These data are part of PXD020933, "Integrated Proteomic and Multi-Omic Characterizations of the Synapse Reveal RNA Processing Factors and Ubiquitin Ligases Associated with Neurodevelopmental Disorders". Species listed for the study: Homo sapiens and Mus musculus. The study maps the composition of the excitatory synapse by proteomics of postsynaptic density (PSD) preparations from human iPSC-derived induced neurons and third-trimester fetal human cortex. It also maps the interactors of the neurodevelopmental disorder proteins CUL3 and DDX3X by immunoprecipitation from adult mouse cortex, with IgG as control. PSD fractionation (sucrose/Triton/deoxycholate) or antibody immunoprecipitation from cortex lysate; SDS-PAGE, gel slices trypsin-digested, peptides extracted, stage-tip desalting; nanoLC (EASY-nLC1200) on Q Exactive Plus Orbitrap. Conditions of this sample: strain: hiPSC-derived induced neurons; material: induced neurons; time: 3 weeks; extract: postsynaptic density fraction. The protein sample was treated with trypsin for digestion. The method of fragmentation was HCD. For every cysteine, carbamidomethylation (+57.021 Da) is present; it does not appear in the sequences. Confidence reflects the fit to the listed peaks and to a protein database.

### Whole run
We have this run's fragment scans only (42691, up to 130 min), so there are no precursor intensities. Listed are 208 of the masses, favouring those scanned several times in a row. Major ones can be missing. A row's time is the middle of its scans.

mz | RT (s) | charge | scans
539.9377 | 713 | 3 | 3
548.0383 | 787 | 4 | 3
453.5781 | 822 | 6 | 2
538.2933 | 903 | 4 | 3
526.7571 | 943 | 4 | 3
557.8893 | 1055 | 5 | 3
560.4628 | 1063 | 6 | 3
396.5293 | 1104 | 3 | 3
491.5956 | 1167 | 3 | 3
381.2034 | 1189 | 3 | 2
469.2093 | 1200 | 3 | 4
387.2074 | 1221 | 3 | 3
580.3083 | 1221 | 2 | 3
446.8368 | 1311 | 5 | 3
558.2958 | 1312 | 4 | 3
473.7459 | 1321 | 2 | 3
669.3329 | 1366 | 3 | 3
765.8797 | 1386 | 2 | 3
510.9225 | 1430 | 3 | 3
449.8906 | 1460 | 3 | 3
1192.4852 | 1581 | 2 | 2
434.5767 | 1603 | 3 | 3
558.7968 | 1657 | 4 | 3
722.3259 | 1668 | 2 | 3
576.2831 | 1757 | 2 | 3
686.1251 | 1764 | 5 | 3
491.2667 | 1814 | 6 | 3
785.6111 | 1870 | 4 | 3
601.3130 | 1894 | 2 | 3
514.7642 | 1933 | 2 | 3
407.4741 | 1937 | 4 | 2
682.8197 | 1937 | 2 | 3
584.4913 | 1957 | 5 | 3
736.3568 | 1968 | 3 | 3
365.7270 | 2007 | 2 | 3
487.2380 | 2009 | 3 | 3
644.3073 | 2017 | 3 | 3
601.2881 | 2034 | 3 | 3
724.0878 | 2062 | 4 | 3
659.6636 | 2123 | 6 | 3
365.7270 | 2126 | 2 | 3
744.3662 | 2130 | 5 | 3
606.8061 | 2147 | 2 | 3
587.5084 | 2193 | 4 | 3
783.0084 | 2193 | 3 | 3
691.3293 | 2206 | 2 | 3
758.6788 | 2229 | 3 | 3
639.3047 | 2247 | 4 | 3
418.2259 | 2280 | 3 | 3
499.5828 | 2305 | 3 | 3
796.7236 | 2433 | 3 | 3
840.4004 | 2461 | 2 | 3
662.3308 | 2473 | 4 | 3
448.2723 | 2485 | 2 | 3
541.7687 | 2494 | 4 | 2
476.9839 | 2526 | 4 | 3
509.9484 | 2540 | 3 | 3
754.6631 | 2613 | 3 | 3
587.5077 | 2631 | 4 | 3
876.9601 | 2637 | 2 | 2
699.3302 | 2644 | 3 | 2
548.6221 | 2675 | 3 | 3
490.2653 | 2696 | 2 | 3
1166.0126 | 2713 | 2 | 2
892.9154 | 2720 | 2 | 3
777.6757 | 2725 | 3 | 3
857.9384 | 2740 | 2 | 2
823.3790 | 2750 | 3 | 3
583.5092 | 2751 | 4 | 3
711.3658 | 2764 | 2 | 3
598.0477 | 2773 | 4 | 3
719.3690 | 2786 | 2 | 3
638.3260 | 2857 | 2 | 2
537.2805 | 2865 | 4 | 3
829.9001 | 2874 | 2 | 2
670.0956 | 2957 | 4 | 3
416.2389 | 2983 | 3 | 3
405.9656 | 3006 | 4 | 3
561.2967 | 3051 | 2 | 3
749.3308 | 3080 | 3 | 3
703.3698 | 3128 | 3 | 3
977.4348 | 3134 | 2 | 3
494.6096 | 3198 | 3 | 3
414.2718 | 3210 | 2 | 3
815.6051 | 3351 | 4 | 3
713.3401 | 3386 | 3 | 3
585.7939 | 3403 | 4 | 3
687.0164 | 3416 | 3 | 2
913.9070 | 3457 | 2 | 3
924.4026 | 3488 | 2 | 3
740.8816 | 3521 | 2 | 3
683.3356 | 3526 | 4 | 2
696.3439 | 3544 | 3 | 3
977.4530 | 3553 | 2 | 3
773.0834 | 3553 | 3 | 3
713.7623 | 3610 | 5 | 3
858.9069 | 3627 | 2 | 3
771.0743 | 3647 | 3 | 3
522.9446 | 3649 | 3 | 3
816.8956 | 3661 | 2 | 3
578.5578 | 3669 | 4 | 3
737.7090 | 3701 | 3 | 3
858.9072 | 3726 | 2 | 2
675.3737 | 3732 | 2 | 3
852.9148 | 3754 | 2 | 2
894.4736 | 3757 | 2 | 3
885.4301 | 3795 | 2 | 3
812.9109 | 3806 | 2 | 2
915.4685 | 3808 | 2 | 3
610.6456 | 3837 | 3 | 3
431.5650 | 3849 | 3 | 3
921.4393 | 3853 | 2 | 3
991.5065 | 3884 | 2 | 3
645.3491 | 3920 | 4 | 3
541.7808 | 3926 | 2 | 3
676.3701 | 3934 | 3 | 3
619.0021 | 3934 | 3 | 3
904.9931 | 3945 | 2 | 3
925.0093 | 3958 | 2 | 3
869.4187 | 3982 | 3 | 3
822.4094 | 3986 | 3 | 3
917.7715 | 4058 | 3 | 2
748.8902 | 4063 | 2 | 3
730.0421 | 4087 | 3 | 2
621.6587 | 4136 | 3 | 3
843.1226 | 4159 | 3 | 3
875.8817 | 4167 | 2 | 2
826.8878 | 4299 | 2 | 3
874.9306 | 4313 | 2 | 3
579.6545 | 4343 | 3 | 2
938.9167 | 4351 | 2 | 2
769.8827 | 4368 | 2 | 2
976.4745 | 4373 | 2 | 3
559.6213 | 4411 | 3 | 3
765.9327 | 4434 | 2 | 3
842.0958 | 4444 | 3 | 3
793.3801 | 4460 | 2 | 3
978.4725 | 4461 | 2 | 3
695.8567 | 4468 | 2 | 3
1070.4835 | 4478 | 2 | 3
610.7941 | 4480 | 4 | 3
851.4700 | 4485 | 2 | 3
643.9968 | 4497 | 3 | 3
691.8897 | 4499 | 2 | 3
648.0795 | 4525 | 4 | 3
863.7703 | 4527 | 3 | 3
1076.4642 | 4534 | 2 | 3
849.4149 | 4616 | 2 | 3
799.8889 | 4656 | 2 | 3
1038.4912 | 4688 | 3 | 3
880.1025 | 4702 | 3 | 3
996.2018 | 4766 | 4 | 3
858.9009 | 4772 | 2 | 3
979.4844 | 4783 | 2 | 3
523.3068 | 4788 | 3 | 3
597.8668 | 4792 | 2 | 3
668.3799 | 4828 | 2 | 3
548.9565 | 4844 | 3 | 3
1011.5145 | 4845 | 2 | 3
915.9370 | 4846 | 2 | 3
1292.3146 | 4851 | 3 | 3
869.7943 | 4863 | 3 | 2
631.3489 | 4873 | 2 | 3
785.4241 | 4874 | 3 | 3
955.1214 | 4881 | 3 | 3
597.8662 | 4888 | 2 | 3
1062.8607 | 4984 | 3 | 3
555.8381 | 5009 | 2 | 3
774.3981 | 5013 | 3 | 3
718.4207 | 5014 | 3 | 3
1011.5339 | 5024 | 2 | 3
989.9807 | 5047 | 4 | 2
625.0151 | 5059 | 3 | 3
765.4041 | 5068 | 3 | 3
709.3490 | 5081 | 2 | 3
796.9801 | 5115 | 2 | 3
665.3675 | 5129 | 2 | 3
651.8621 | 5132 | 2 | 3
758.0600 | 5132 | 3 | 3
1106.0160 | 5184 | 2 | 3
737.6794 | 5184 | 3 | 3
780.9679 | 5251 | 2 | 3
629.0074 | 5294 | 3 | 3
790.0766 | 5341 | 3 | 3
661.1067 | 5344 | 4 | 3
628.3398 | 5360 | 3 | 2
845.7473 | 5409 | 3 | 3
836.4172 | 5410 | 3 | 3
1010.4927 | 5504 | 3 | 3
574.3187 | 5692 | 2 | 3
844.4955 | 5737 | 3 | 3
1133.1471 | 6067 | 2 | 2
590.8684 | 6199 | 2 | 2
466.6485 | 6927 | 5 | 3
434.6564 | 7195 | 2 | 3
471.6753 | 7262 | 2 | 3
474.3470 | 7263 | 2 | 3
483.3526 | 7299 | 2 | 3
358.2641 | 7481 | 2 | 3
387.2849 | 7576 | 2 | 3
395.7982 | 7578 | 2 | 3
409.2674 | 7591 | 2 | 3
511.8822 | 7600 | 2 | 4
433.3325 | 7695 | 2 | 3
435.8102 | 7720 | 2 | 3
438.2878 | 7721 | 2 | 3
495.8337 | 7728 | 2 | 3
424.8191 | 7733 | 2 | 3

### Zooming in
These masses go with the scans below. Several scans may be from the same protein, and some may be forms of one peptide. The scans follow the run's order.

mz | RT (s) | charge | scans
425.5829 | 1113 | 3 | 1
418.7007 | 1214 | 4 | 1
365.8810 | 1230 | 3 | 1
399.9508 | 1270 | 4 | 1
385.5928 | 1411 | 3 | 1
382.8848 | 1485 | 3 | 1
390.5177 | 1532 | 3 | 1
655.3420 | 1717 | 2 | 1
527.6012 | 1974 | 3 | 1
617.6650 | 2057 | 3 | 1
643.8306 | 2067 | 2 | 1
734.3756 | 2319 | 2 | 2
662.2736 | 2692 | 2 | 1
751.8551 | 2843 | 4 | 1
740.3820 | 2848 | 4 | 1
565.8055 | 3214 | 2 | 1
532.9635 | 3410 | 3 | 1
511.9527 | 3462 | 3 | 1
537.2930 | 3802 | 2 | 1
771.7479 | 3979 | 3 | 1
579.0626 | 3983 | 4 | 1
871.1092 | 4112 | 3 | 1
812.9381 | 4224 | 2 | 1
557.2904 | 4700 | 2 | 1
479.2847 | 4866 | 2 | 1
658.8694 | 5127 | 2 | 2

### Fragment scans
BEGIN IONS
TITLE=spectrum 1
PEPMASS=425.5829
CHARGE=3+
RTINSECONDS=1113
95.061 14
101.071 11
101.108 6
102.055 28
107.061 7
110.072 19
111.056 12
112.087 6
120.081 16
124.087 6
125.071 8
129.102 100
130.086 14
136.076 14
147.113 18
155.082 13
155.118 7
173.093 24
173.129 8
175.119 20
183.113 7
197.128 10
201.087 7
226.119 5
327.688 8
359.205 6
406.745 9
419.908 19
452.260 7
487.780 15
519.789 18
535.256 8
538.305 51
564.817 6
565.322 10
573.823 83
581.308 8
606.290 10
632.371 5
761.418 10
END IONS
Assignment: KATAFLQRPSR, almost certain, 99%
Assigned peaks: 175.119 -> y_1 +R | 359.205 -> y_3 +PS | 452.260 -> y_7 2+ | 487.780 -> y_8 2+ +A | 538.305 -> y_9 2+ +T | 573.823 -> y_10 2+ +A | 632.371 -> b_6 | 564.817 -> y_10-H2O 2+ | 183.113 -> b_2-NH3 | 101.108 -> a_1 | 419.908 -> parent-NH3 3+ | 101.071 -> Q immonium | 112.087 -> R-NH3 immonium | 120.081 -> F immonium

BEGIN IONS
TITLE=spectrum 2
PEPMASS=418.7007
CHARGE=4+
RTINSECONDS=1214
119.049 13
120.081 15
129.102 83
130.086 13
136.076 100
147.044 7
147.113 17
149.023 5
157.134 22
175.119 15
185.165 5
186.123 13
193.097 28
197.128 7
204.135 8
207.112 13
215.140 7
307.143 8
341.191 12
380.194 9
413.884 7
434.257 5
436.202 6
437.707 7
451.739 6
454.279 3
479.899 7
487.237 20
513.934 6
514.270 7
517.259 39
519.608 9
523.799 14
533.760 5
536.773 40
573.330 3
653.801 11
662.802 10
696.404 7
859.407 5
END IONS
Assignment: YALEEHEKDHLCK, highly likely, 90%
Assigned peaks: 147.113 -> y_1 +K | 307.143 -> y_2 +C | 533.760 -> y_8 2+ | 662.802 -> y_10 2+ +EE | 479.899 -> y_11 3+ +L | 129.102 -> y_1-H2O | 130.086 -> y_1-NH3 | 653.801 -> y_10-H2O 2+ | 207.112 -> a_2 | 136.076 -> Y immonium

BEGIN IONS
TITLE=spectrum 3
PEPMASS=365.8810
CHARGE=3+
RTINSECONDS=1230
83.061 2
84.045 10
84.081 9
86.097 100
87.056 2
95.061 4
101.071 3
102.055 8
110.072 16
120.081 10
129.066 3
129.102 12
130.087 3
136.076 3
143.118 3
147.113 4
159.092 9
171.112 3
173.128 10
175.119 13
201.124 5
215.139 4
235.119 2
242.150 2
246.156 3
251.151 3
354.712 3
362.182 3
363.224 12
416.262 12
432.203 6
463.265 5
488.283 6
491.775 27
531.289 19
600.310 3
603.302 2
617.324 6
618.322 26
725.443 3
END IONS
Assignment: LGAEPTVRPR, almost certain, 99%
Assigned peaks: 175.119 -> y_1 +R | 725.443 -> y_6 | 363.224 -> y_6 2+ | 463.265 -> y_8 2+ +AE | 491.775 -> y_9 2+ +G | 171.112 -> b_2 +LG | 242.150 -> b_3 +A | 354.712 -> y_6-NH3 2+ | 143.118 -> a_2 | 101.071 -> GA-CO internal | 129.066 -> GA internal | 173.128 -> TV-CO internal | 201.124 -> TV internal | 84.045 -> E-H2O immonium | 86.097 -> L/I immonium | 102.055 -> E immonium

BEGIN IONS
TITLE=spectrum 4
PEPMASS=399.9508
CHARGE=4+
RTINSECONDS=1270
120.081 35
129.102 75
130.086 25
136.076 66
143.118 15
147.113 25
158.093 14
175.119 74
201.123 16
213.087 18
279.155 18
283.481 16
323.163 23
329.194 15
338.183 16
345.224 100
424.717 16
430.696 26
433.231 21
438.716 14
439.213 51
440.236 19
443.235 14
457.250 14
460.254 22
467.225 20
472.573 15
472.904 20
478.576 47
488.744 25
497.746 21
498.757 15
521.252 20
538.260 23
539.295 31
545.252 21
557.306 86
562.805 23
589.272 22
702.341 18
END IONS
Assignment: VDGHKDIQM(+15.99)PDGIR, highly likely, 90%
Assigned peaks: 175.119 -> y_1 +R | 345.224 -> y_3 +GI | 460.254 -> y_4 +D | 557.306 -> y_5 +P | 279.155 -> y_5 2+ | 158.093 -> y_1-NH3 | 539.295 -> y_5-H2O | 438.716 -> b_8-NH3 2+

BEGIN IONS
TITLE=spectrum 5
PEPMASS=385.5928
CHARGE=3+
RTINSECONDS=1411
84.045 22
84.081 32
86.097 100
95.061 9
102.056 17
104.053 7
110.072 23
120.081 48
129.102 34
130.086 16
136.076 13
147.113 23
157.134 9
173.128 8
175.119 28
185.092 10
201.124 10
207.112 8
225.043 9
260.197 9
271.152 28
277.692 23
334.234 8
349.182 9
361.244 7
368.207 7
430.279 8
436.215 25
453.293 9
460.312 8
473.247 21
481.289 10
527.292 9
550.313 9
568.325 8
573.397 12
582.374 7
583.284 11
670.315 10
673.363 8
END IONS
Assignment: RKTPVIVTLK, almost certain, 99%
Assigned peaks: 147.113 -> y_1 +K | 260.197 -> y_2 +L | 361.244 -> y_3 +T | 460.312 -> y_4 +V | 573.397 -> y_5 +I | 582.374 -> b_5 | 129.102 -> y_1-H2O | 130.086 -> y_1-NH3 | 84.081 -> K-NH3 immonium | 86.097 -> L/I immonium
Another precursor seems to contribute: RGGPISFSSSR (3+), giving 175.119 -> y_1 | 271.152 -> b_3 | 349.182 -> y_3 | 368.207 -> b_4 | 436.215 -> y_4 | 481.289 -> b_5 | 583.284 -> y_5 | 670.315 -> y_6

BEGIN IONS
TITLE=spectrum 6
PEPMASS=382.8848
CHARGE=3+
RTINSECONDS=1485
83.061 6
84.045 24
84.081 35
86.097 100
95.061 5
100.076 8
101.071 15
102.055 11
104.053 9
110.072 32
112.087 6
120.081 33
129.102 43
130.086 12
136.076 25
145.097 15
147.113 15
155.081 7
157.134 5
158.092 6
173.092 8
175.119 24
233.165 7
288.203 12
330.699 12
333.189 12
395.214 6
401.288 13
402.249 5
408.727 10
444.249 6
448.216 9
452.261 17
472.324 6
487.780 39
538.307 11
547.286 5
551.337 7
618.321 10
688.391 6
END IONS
Relative to scan 1, this peptide measures about 128.09 Da lighter. Shared peaks include scan 1's y_1, y_7 2+, y_8 2+ and y_9 2+.
Assignment: ATAFLQRPSR, highly likely, 90%
Assigned peaks: 175.119 -> y_1 +R | 452.261 -> y_7 2+ | 487.780 -> y_8 2+ +A | 538.307 -> y_9 2+ +T | 173.092 -> b_2 +AT | 158.092 -> y_1-NH3 | 155.081 -> b_2-H2O | 145.097 -> a_2 | 84.045 -> Q-NH3 immonium | 86.097 -> L/I immonium | 101.071 -> Q immonium | 112.087 -> R-NH3 immonium | 120.081 -> F immonium

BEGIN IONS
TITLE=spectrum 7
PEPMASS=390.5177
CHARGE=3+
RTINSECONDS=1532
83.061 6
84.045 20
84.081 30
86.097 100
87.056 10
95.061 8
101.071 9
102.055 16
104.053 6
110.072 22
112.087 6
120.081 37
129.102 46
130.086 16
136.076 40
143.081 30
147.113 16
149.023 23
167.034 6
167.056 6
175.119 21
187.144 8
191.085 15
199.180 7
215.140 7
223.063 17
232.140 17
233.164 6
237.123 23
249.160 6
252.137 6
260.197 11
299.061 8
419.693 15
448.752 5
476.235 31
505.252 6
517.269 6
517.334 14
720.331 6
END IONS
Assignment: SMLGYDRDGR, almost certain, 99%
Assigned peaks: 175.119 -> y_1 +R | 232.140 -> y_2 +G | 252.137 -> y_4 2+ +RD | 419.693 -> y_7 2+ +GYD | 476.235 -> y_8 2+ +L | 191.085 -> a_2 | 86.097 -> L/I immonium | 104.053 -> M immonium | 112.087 -> R-NH3 immonium | 136.076 -> Y immonium

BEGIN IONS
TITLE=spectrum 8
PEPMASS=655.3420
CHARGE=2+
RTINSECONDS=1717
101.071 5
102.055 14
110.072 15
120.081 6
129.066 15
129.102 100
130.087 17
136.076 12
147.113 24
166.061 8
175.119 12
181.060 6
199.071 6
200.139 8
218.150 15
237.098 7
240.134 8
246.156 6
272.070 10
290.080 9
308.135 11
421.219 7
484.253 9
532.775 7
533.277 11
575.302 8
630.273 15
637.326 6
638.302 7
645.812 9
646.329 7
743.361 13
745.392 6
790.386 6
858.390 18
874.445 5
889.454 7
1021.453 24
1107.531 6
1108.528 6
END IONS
Assignment: (+27.99)-HAALVSQPETTK, highly likely, 90%
Assigned peaks: 147.113 -> y_1 +K | 575.302 -> y_5 | 790.386 -> y_7 +SQ | 889.454 -> y_8 +V | 166.061 -> b_1 +(+27.99)-H | 237.098 -> b_2 +A | 308.135 -> b_3 +A | 421.219 -> b_4 +L | 129.102 -> y_1-H2O | 130.087 -> y_1-NH3 | 646.329 -> parent-H2O 2+ | 101.071 -> Q immonium | 102.055 -> E immonium | 110.072 -> H immonium

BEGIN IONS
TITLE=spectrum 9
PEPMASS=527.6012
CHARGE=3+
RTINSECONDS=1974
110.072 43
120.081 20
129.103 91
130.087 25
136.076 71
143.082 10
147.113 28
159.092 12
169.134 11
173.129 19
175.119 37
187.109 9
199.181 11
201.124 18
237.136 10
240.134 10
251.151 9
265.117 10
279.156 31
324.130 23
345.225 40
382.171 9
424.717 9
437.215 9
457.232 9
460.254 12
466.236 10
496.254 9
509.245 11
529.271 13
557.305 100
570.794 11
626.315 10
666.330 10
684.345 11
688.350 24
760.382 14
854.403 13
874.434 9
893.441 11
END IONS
Compared with scan 4, this peptide measures about 15.99 Da lighter. Shared peaks include scan 4's y_1, y_3, y_4, y_5 and y_5 2+.
Assignment: VDGHKDIQMPDGIR, highly likely, 90%
Assigned peaks: 175.119 -> y_1 +R | 345.225 -> y_3 +GI | 460.254 -> y_4 +D | 557.305 -> y_5 +P | 279.156 -> y_5 2+ | 688.350 -> y_6 +M | 893.441 -> b_8 | 187.109 -> a_2 | 110.072 -> H immonium

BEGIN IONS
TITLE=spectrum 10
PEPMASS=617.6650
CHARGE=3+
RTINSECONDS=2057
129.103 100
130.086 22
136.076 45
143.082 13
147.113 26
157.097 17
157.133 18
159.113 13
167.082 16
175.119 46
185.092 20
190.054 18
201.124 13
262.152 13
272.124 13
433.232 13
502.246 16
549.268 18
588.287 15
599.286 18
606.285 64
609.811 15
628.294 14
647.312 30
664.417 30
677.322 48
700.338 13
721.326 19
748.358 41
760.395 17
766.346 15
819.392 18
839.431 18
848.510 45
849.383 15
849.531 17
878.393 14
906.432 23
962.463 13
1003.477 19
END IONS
Assignment: LRPLPSPSPSAAAGGTESR, almost certain, 99%
Assigned peaks: 175.119 -> y_1 +R | 262.152 -> y_2 +S | 549.268 -> y_5 +GTE | 606.285 -> y_6 +G | 677.322 -> y_7 +A | 748.358 -> y_8 +A | 819.392 -> y_9 +A | 906.432 -> y_10 +S | 1003.477 -> y_11 +P | 502.246 -> y_11 2+ | 664.417 -> b_6 | 848.510 -> b_8 +PS | 272.124 -> SPS internal

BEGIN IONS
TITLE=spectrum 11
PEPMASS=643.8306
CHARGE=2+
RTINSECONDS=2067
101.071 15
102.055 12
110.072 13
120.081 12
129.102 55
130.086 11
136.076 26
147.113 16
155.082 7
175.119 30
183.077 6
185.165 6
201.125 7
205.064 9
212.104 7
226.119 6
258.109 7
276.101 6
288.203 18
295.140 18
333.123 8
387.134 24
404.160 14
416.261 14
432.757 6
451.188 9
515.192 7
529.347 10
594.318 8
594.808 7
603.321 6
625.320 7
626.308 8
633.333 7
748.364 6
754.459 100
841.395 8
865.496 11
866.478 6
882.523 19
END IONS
Assignment: EAGM(+15.99)QPQLQIR, almost certain, 99%
Assigned peaks: 175.119 -> y_1 +R | 288.203 -> y_2 +I | 416.261 -> y_3 +Q | 529.347 -> y_4 +L | 754.459 -> y_6 +PQ | 882.523 -> y_7 +Q | 258.109 -> b_3 +EAG | 865.496 -> y_7-NH3 | 183.077 -> b_2-H2O | 387.134 -> b_4-H2O | 515.192 -> b_5-H2O | 102.055 -> a_1 | 205.064 -> GM(+15.99) internal | 226.119 -> QP internal | 276.101 -> M(+15.99)Q internal | 333.123 -> GM(+15.99)Q internal | 404.160 -> AGM(+15.99)Q internal | 101.071 -> Q immonium

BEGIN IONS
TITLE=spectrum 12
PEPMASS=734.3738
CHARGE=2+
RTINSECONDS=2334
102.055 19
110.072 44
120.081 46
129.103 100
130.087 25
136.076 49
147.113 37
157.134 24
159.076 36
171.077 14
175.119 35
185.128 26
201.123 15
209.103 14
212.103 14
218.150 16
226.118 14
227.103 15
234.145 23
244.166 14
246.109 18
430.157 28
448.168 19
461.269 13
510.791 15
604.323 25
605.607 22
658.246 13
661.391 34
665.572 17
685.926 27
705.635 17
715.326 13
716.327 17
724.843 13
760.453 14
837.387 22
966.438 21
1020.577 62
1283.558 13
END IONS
Assignment: TGSSDPYVTVQVSK, almost certain, 99%
Assigned peaks: 147.113 -> y_1 +K | 234.145 -> y_2 +S | 461.269 -> y_4 +QV | 661.391 -> y_6 +TV | 760.453 -> y_7 +V | 1020.577 -> y_9 +PY | 510.791 -> y_9 2+ | 159.076 -> b_2 +TG | 246.109 -> b_3 +S | 448.168 -> b_5 +SD | 129.103 -> y_1-H2O | 130.087 -> y_1-NH3 | 430.157 -> b_5-H2O | 136.076 -> Y immonium

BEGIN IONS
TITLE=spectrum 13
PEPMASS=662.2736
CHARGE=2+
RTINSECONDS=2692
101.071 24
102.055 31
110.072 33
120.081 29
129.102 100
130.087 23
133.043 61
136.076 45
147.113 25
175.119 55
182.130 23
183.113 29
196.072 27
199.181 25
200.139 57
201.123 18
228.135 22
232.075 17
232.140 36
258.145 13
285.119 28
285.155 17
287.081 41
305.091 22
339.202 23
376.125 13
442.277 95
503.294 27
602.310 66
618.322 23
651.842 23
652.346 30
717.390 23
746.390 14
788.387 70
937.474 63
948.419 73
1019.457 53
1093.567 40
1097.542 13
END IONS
Assignment: GSCACWCPLGR, almost certain, 99%
Assigned peaks: 175.119 -> y_1 +R | 232.140 -> y_2 +G | 442.277 -> y_4 +PL | 602.310 -> y_5 +C | 788.387 -> y_6 +W | 948.419 -> y_7 +C | 1019.457 -> y_8 +A | 305.091 -> b_3 +GSC | 376.125 -> b_4 +A | 287.081 -> b_3-H2O | 133.043 -> C(cam) immonium

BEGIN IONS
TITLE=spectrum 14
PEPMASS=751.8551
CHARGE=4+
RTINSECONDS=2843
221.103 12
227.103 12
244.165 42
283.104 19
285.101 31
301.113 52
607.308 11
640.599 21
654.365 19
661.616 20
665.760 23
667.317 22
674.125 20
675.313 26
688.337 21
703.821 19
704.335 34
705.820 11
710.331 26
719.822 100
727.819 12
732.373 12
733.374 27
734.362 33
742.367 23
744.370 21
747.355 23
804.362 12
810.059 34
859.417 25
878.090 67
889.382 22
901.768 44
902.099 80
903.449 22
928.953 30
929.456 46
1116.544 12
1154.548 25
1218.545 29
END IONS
Assignment: DGQAGFGEQEKPLEVTGQ(+0.98)AEKEAACEPK, more likely than not, 75% / DGQAGFGEQEKPLEVTGQAEKEAACEPK via the M+1 peak, less likely, 5%
Assigned peaks, assuming the first: 244.165 -> y_2 +PK | 675.313 -> y_6 | 804.362 -> y_7 +E | 710.331 -> y_13 2+ | 929.456 -> y_17 2+ | 859.417 -> y_23 3+ | 902.099 -> y_25 3+ +AG | 301.113 -> b_3 +DGQ | 734.362 -> b_21 3+ | 283.104 -> b_3-H2O | 747.355 -> parent-H2O 4+

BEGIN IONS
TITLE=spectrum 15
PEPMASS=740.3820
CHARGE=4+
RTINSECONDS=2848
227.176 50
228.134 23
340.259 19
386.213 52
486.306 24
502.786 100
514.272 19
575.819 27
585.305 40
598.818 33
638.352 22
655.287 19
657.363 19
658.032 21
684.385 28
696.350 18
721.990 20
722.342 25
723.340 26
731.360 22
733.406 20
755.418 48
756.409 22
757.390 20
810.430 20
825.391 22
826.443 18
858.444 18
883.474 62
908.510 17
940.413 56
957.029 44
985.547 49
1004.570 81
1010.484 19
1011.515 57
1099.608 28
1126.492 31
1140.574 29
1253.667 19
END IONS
Assignment: AGGGSGGSGSSGGLGPPGRPYGAIPGQHVTLPR, about even, 60%
Assigned peaks: 486.306 -> y_4 | 1004.570 -> y_9 | 502.786 -> y_9 2+ | 908.510 -> y_17 2+ | 957.029 -> y_18 2+ +P | 638.352 -> y_18 3+ | 985.547 -> y_19 2+ +G | 657.363 -> y_19 3+ | 228.134 -> GGL internal

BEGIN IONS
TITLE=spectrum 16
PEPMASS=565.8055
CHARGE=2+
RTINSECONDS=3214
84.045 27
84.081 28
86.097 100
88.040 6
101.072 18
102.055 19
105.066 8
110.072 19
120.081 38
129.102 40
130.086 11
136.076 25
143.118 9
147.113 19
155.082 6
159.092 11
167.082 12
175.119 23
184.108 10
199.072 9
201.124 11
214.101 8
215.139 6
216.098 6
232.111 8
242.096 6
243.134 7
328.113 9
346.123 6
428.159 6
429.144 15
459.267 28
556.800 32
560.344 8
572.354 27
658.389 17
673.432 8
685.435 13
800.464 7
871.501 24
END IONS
Assignment: QMADILGQVR, almost certain, 99%
Assigned peaks: 175.119 -> y_1 +R | 459.267 -> y_4 +GQV | 572.354 -> y_5 +L | 685.435 -> y_6 +I | 800.464 -> y_7 +D | 871.501 -> y_8 +A | 242.096 -> b_2-H2O | 428.159 -> b_4-H2O | 429.144 -> b_4-NH3 | 101.072 -> a_1 | 232.111 -> a_2 | 556.800 -> parent-H2O 2+ | 84.045 -> Q-NH3 immonium | 86.097 -> L/I immonium | 88.040 -> D immonium

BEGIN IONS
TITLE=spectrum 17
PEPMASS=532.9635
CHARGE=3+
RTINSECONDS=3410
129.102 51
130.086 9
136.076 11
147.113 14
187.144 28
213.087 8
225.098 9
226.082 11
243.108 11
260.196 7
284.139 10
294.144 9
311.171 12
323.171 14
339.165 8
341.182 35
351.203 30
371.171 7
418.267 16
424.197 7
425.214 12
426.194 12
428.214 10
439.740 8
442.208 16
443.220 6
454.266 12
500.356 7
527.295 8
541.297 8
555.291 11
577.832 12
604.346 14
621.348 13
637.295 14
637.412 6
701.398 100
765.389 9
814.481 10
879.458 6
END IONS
Assignment: QNISPDKIPWSALK, almost certain, 99%
Assigned peaks: 147.113 -> y_1 +K | 260.196 -> y_2 +L | 418.267 -> y_4 +SA | 604.346 -> y_5 +W | 701.398 -> y_6 +P | 351.203 -> y_6 2+ | 814.481 -> y_7 +I | 577.832 -> y_10 2+ +PDK | 621.348 -> y_11 2+ +S | 243.108 -> b_2 +QN | 443.220 -> b_4 +IS | 129.102 -> y_1-H2O | 130.086 -> y_1-NH3 | 225.098 -> b_2-H2O | 226.082 -> b_2-NH3 | 339.165 -> b_3-NH3 | 425.214 -> b_4-H2O | 426.194 -> b_4-NH3 | 637.295 -> b_6-H2O | 765.389 -> b_7-H2O | 879.458 -> b_8-NH3 | 439.740 -> b_8-H2O 2+ | 213.087 -> PD internal | 284.139 -> PW internal | 341.182 -> PDK internal | 371.171 -> PWS internal | 428.214 -> SPDK internal | 442.208 -> PWSA internal | 454.266 -> PDKI internal | 555.291 -> PWSAL internal

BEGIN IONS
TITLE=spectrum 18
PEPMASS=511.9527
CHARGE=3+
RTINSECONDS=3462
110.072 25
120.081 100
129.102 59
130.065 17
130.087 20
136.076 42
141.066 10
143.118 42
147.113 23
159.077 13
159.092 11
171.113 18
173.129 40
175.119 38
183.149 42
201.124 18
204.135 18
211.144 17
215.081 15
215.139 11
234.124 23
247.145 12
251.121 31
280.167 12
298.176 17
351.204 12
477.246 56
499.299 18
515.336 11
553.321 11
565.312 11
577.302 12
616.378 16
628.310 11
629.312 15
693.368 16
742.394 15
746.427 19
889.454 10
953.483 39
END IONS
Assignment: AVPLSLPYQDFKR, almost certain, 99%
Assigned peaks: 175.119 -> y_1 +R | 565.312 -> y_4 +DFK | 693.368 -> y_5 +Q | 953.483 -> y_7 +PY | 477.246 -> y_7 2+ | 577.302 -> y_9 2+ +SL | 171.113 -> b_2 +AV | 143.118 -> a_2 | 280.167 -> PLS-H2O internal | 298.176 -> PLS internal | 120.081 -> F immonium | 136.076 -> Y immonium

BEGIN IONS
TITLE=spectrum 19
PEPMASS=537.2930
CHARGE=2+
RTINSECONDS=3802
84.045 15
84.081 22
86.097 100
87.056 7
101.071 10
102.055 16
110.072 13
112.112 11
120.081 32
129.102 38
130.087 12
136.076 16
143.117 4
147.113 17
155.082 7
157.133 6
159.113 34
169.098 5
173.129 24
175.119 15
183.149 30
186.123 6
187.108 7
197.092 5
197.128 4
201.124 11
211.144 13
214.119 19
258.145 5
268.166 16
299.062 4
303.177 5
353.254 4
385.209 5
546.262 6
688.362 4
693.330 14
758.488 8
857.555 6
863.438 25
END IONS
Assignment: (+26.02)-LAGLFNEQR, highly likely, 85%
Assigned peaks: 175.119 -> y_1 +R | 303.177 -> y_2 +Q | 546.262 -> y_4 +NE | 693.330 -> y_5 +F | 863.438 -> y_7 +GL | 211.144 -> b_2 +(+26.02)-LA | 268.166 -> b_3 +G | 112.112 -> a_1 | 183.149 -> a_2 | 84.045 -> E-H2O immonium | 86.097 -> L/I immonium | 87.056 -> N immonium | 101.071 -> Q immonium | 102.055 -> E immonium | 120.081 -> F immonium

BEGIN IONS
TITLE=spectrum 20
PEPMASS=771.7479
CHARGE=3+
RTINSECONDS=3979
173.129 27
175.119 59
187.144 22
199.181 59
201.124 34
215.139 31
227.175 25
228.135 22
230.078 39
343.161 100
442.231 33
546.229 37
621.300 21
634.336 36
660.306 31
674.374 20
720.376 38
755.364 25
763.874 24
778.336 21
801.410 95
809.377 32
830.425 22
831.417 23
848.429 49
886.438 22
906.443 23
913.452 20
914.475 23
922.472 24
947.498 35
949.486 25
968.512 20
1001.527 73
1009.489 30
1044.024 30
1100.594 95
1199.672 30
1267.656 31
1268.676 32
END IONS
Assignment: LLQDVRQDLADVVQVCEGKK, highly likely, 90%
Assigned peaks: 621.300 -> y_5 | 720.376 -> y_6 +V | 848.429 -> y_7 +Q | 947.498 -> y_8 +V | 922.472 -> y_16 2+ | 1044.024 -> y_18 2+ +QD | 1100.594 -> y_19 2+ +L | 227.175 -> b_2 +LL | 968.512 -> b_8 | 1267.656 -> b_11 +LAD | 634.336 -> b_11 2+ | 830.425 -> y_7-H2O | 831.417 -> y_7-NH3 | 199.181 -> a_2 | 343.161 -> QDV internal | 442.231 -> DVVQ internal

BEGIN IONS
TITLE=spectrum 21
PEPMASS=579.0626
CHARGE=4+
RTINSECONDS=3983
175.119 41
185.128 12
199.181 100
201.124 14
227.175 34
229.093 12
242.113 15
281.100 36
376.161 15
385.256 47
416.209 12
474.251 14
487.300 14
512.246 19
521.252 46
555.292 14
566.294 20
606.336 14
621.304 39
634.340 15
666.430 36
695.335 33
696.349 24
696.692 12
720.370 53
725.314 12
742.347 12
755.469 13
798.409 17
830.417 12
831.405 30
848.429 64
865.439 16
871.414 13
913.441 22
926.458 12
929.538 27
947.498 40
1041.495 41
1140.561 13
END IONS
Same neutral mass as scan 20, in a different charge state and at about the same time. The peaks in common include scan 20's b_2, b_11 2+, y_5, y_6, y_7 and y_8.
Assignment: LLQDVRQDLADVVQVCEGKK, highly likely, 90%
Assigned peaks: 621.304 -> y_5 | 720.370 -> y_6 +V | 848.429 -> y_7 +Q | 947.498 -> y_8 +V | 474.251 -> y_8 2+ | 227.175 -> b_2 +LL | 634.340 -> b_11 2+ | 830.417 -> y_7-H2O | 831.405 -> y_7-NH3 | 416.209 -> y_7-NH3 2+ | 199.181 -> a_2 | 185.128 -> LA internal

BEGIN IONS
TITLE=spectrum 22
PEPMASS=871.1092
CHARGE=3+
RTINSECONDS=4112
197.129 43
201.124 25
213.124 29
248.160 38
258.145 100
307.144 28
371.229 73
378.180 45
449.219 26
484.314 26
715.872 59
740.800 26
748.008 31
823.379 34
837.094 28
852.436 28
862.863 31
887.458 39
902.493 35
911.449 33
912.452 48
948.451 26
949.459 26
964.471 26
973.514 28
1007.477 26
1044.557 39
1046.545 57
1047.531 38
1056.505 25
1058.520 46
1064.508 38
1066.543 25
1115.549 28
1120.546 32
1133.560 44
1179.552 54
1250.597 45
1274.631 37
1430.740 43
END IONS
Assignment: SAVLISSKPGCFIAGADINM(+15.99)LAACK via the M+1 peak, highly likely, 90%
Assigned peaks: 307.144 -> y_2 +CK | 378.180 -> y_3 +A | 449.219 -> y_4 +A | 823.379 -> y_7 +NM(+15.99)L | 1179.552 -> y_11 | 1250.597 -> y_12 +A | 1120.546 -> y_21 2+ | 258.145 -> b_3 +SAV | 371.229 -> b_4 +L | 484.314 -> b_5 +I | 1115.549 -> y_11-CH4SO

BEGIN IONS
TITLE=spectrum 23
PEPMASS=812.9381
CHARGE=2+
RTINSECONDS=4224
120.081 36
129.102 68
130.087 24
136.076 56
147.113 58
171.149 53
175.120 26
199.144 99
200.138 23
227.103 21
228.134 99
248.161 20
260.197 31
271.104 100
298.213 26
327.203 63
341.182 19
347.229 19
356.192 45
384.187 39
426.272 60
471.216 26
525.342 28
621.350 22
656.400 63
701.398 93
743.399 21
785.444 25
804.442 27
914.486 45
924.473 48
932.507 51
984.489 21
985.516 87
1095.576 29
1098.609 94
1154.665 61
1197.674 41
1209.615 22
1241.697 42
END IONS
Assignment: (+27.99)-QNISPDKIPWSALK, about even, 40%
Assigned peaks: 147.113 -> y_1 +K | 260.197 -> y_2 +L | 701.398 -> y_6 | 1154.665 -> y_10 | 1241.697 -> y_11 +S | 621.350 -> y_11 2+ | 271.104 -> b_2 +(+27.99)-QN | 384.187 -> b_3 +I | 471.216 -> b_4 +S | 924.473 -> b_8 | 129.102 -> y_1-H2O | 130.087 -> y_1-NH3 | 356.192 -> a_3 | 341.182 -> PDK internal

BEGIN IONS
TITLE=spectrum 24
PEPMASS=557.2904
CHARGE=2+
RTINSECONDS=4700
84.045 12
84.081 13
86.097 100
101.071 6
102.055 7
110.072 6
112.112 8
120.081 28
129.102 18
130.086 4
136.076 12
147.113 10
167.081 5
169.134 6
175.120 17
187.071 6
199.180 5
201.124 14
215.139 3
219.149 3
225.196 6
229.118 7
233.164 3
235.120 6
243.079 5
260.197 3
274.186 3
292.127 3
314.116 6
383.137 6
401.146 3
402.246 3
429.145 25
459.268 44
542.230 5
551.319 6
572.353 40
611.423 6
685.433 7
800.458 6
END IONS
Against scan 16, the neutral mass is about 17.03 Da lighter. Shared peaks include that scan's y_1, y_4, y_5, y_6 and y_7.
Assignment: (-17.03)-QMADILGQVR, almost certain, 99%
Assigned peaks: 175.120 -> y_1 +R | 274.186 -> y_2 +V | 402.246 -> y_3 +Q | 459.268 -> y_4 +G | 572.353 -> y_5 +L | 685.433 -> y_6 +I | 800.458 -> y_7 +D | 243.079 -> b_2 +(-17.03)-QM | 314.116 -> b_3 +A | 429.145 -> b_4 +D | 542.230 -> b_5 +I | 84.045 -> a_1 | 401.146 -> a_4 | 187.071 -> AD internal | 201.124 -> DI-CO internal | 229.118 -> DI internal | 86.097 -> L/I immonium | 101.071 -> Q immonium

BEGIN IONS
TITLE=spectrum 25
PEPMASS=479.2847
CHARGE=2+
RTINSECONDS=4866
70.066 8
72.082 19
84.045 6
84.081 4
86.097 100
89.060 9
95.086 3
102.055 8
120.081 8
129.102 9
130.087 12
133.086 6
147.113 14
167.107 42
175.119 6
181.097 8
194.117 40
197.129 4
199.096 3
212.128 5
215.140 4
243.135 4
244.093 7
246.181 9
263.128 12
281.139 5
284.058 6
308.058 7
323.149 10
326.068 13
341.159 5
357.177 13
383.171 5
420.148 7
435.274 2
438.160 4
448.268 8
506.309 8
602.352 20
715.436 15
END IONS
Assignment: EILQDLVK, less likely, 30% / (+27.99)-TLINELVK, less likely, 25%
Assigned peaks, assuming the first: 147.113 -> y_1 +K | 246.181 -> y_2 +V | 602.352 -> y_5 +QDL | 715.436 -> y_6 +L | 243.135 -> b_2 +EI | 129.102 -> y_1-H2O | 130.087 -> y_1-NH3 | 102.055 -> a_1 | 215.140 -> a_2 | 244.093 -> QD internal | 357.177 -> LQD internal | 72.082 -> V immonium | 84.045 -> E-H2O immonium | 84.081 -> K-NH3 immonium | 86.097 -> L/I immonium

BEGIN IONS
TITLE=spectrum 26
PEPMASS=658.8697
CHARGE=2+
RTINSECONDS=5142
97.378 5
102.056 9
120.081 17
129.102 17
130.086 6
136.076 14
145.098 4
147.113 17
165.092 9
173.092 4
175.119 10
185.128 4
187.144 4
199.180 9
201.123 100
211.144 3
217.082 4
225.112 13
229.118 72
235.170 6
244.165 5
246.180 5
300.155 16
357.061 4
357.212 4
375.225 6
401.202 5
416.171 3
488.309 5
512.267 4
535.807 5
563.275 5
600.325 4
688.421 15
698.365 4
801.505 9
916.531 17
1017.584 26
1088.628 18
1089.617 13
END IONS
Assignment: DLATDLSLIEVK, almost certain, 99%
Assigned peaks: 147.113 -> y_1 +K | 246.180 -> y_2 +V | 375.225 -> y_3 +E | 488.309 -> y_4 +I | 688.421 -> y_6 +SL | 801.505 -> y_7 +L | 916.531 -> y_8 +D | 1017.584 -> y_9 +T | 1088.628 -> y_10 +A | 229.118 -> b_2 +DL | 300.155 -> b_3 +A | 401.202 -> b_4 +T | 129.102 -> y_1-H2O | 130.086 -> y_1-NH3 | 357.212 -> y_3-H2O | 535.807 -> y_10-H2O 2+ | 201.123 -> a_2 | 145.098 -> AT-CO internal | 173.092 -> AT internal | 185.128 -> LA internal | 217.082 -> TD internal | 102.056 -> E immonium

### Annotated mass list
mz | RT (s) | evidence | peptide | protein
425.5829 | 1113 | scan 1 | KATAFLQRPSR | WNK2
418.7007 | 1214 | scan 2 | YALEEHEKDHLCK | UNC13B
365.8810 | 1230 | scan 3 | LGAEPTVRPR | TTBK1
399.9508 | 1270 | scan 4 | VDGHKDIQM(+15.99)PDGIR | DYNC1H1
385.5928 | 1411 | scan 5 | RKTPVIVTLK | HYOU1
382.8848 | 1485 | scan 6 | ATAFLQRPSR | WNK2
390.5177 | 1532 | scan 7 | SMLGYDRDGR | WNK2
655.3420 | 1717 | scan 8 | (+27.99)-HAALVSQPETTK | MAP2
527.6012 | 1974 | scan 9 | VDGHKDIQMPDGIR | DYNC1H1
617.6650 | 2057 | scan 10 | LRPLPSPSPSAAAGGTESR | HCN4
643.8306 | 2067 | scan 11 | EAGM(+15.99)QPQLQIR | HYOU1
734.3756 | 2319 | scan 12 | TGSSDPYVTVQVSK | UNC13B
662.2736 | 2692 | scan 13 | GSCACWCPLGR | UNC13B
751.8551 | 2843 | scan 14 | DGQAGFGEQEKPLEVTGQ(+0.98)AEKEAACEPK (uncertain) | UNC13B, if the peptide is right
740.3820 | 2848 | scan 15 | AGGGSGGSGSSGGLGPPGRPYGAIPGQHVTLPR (uncertain) | HCN4, if the peptide is right
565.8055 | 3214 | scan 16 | QMADILGQVR | UNC13B
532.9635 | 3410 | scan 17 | QNISPDKIPWSALK | DYNC1H1
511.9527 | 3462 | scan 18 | AVPLSLPYQDFKR | TTBK1
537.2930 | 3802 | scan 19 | (+26.02)-LAGLFNEQR | HYOU1
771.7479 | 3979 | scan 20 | LLQDVRQDLADVVQVCEGKK | DYNC1H1
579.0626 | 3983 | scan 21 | LLQDVRQDLADVVQVCEGKK | DYNC1H1
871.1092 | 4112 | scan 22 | SAVLISSKPGCFIAGADINM(+15.99)LAACK via the M+1 peak | -
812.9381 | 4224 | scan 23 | (+27.99)-QNISPDKIPWSALK (only a guess) | DYNC1H1, if the peptide is right
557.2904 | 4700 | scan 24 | (-17.03)-QMADILGQVR | UNC13B
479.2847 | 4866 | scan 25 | EILQDLVK (only a guess) | -
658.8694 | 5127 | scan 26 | DLATDLSLIEVK | MAP2

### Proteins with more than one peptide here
- Scans 1, 6 and 7: 3 peptides of Serine/threonine-protein kinase WNK2 (WNK2, Q9Y3S1). These scans cover residues 1689-1698 and 1876-1886 of its 2297 residues.
- Scans 2, 12, 13, 16 and 24: 4 peptides of Protein unc-13 homolog B (UNC13B, O14795). These scans cover residues 618-631, 1017-1029, 1236-1245 and 1540-1550 of its 1591 residues. Scan 14 may belong here too.
- Scans 3 and 18: 2 peptides of Tau-tubulin kinase 1 (TTBK1, Q5TCY1). These scans cover residues 587-596 and 678-690 of its 1321 residues.
- Scans 4, 9, 17, 20 and 21: 3 peptides of Cytoplasmic dynein 1 heavy chain 1 (DYNC1H1, Q14204). These scans cover residues 4231-4244, 4288-4301 and 4423-4442 of its 4646 residues. Scan 23 may belong here too.
- Scans 5, 11 and 19: 3 peptides of Hypoxia up-regulated protein 1 (HYOU1, Q9Y4L1). These scans cover residues 66-75, 252-262 and 283-291 of its 999 residues.
- Scans 8 and 26: 2 peptides of Microtubule-associated protein 2 (MAP2, P11137). These scans cover residues 194-205 and 907-918 of its 1827 residues.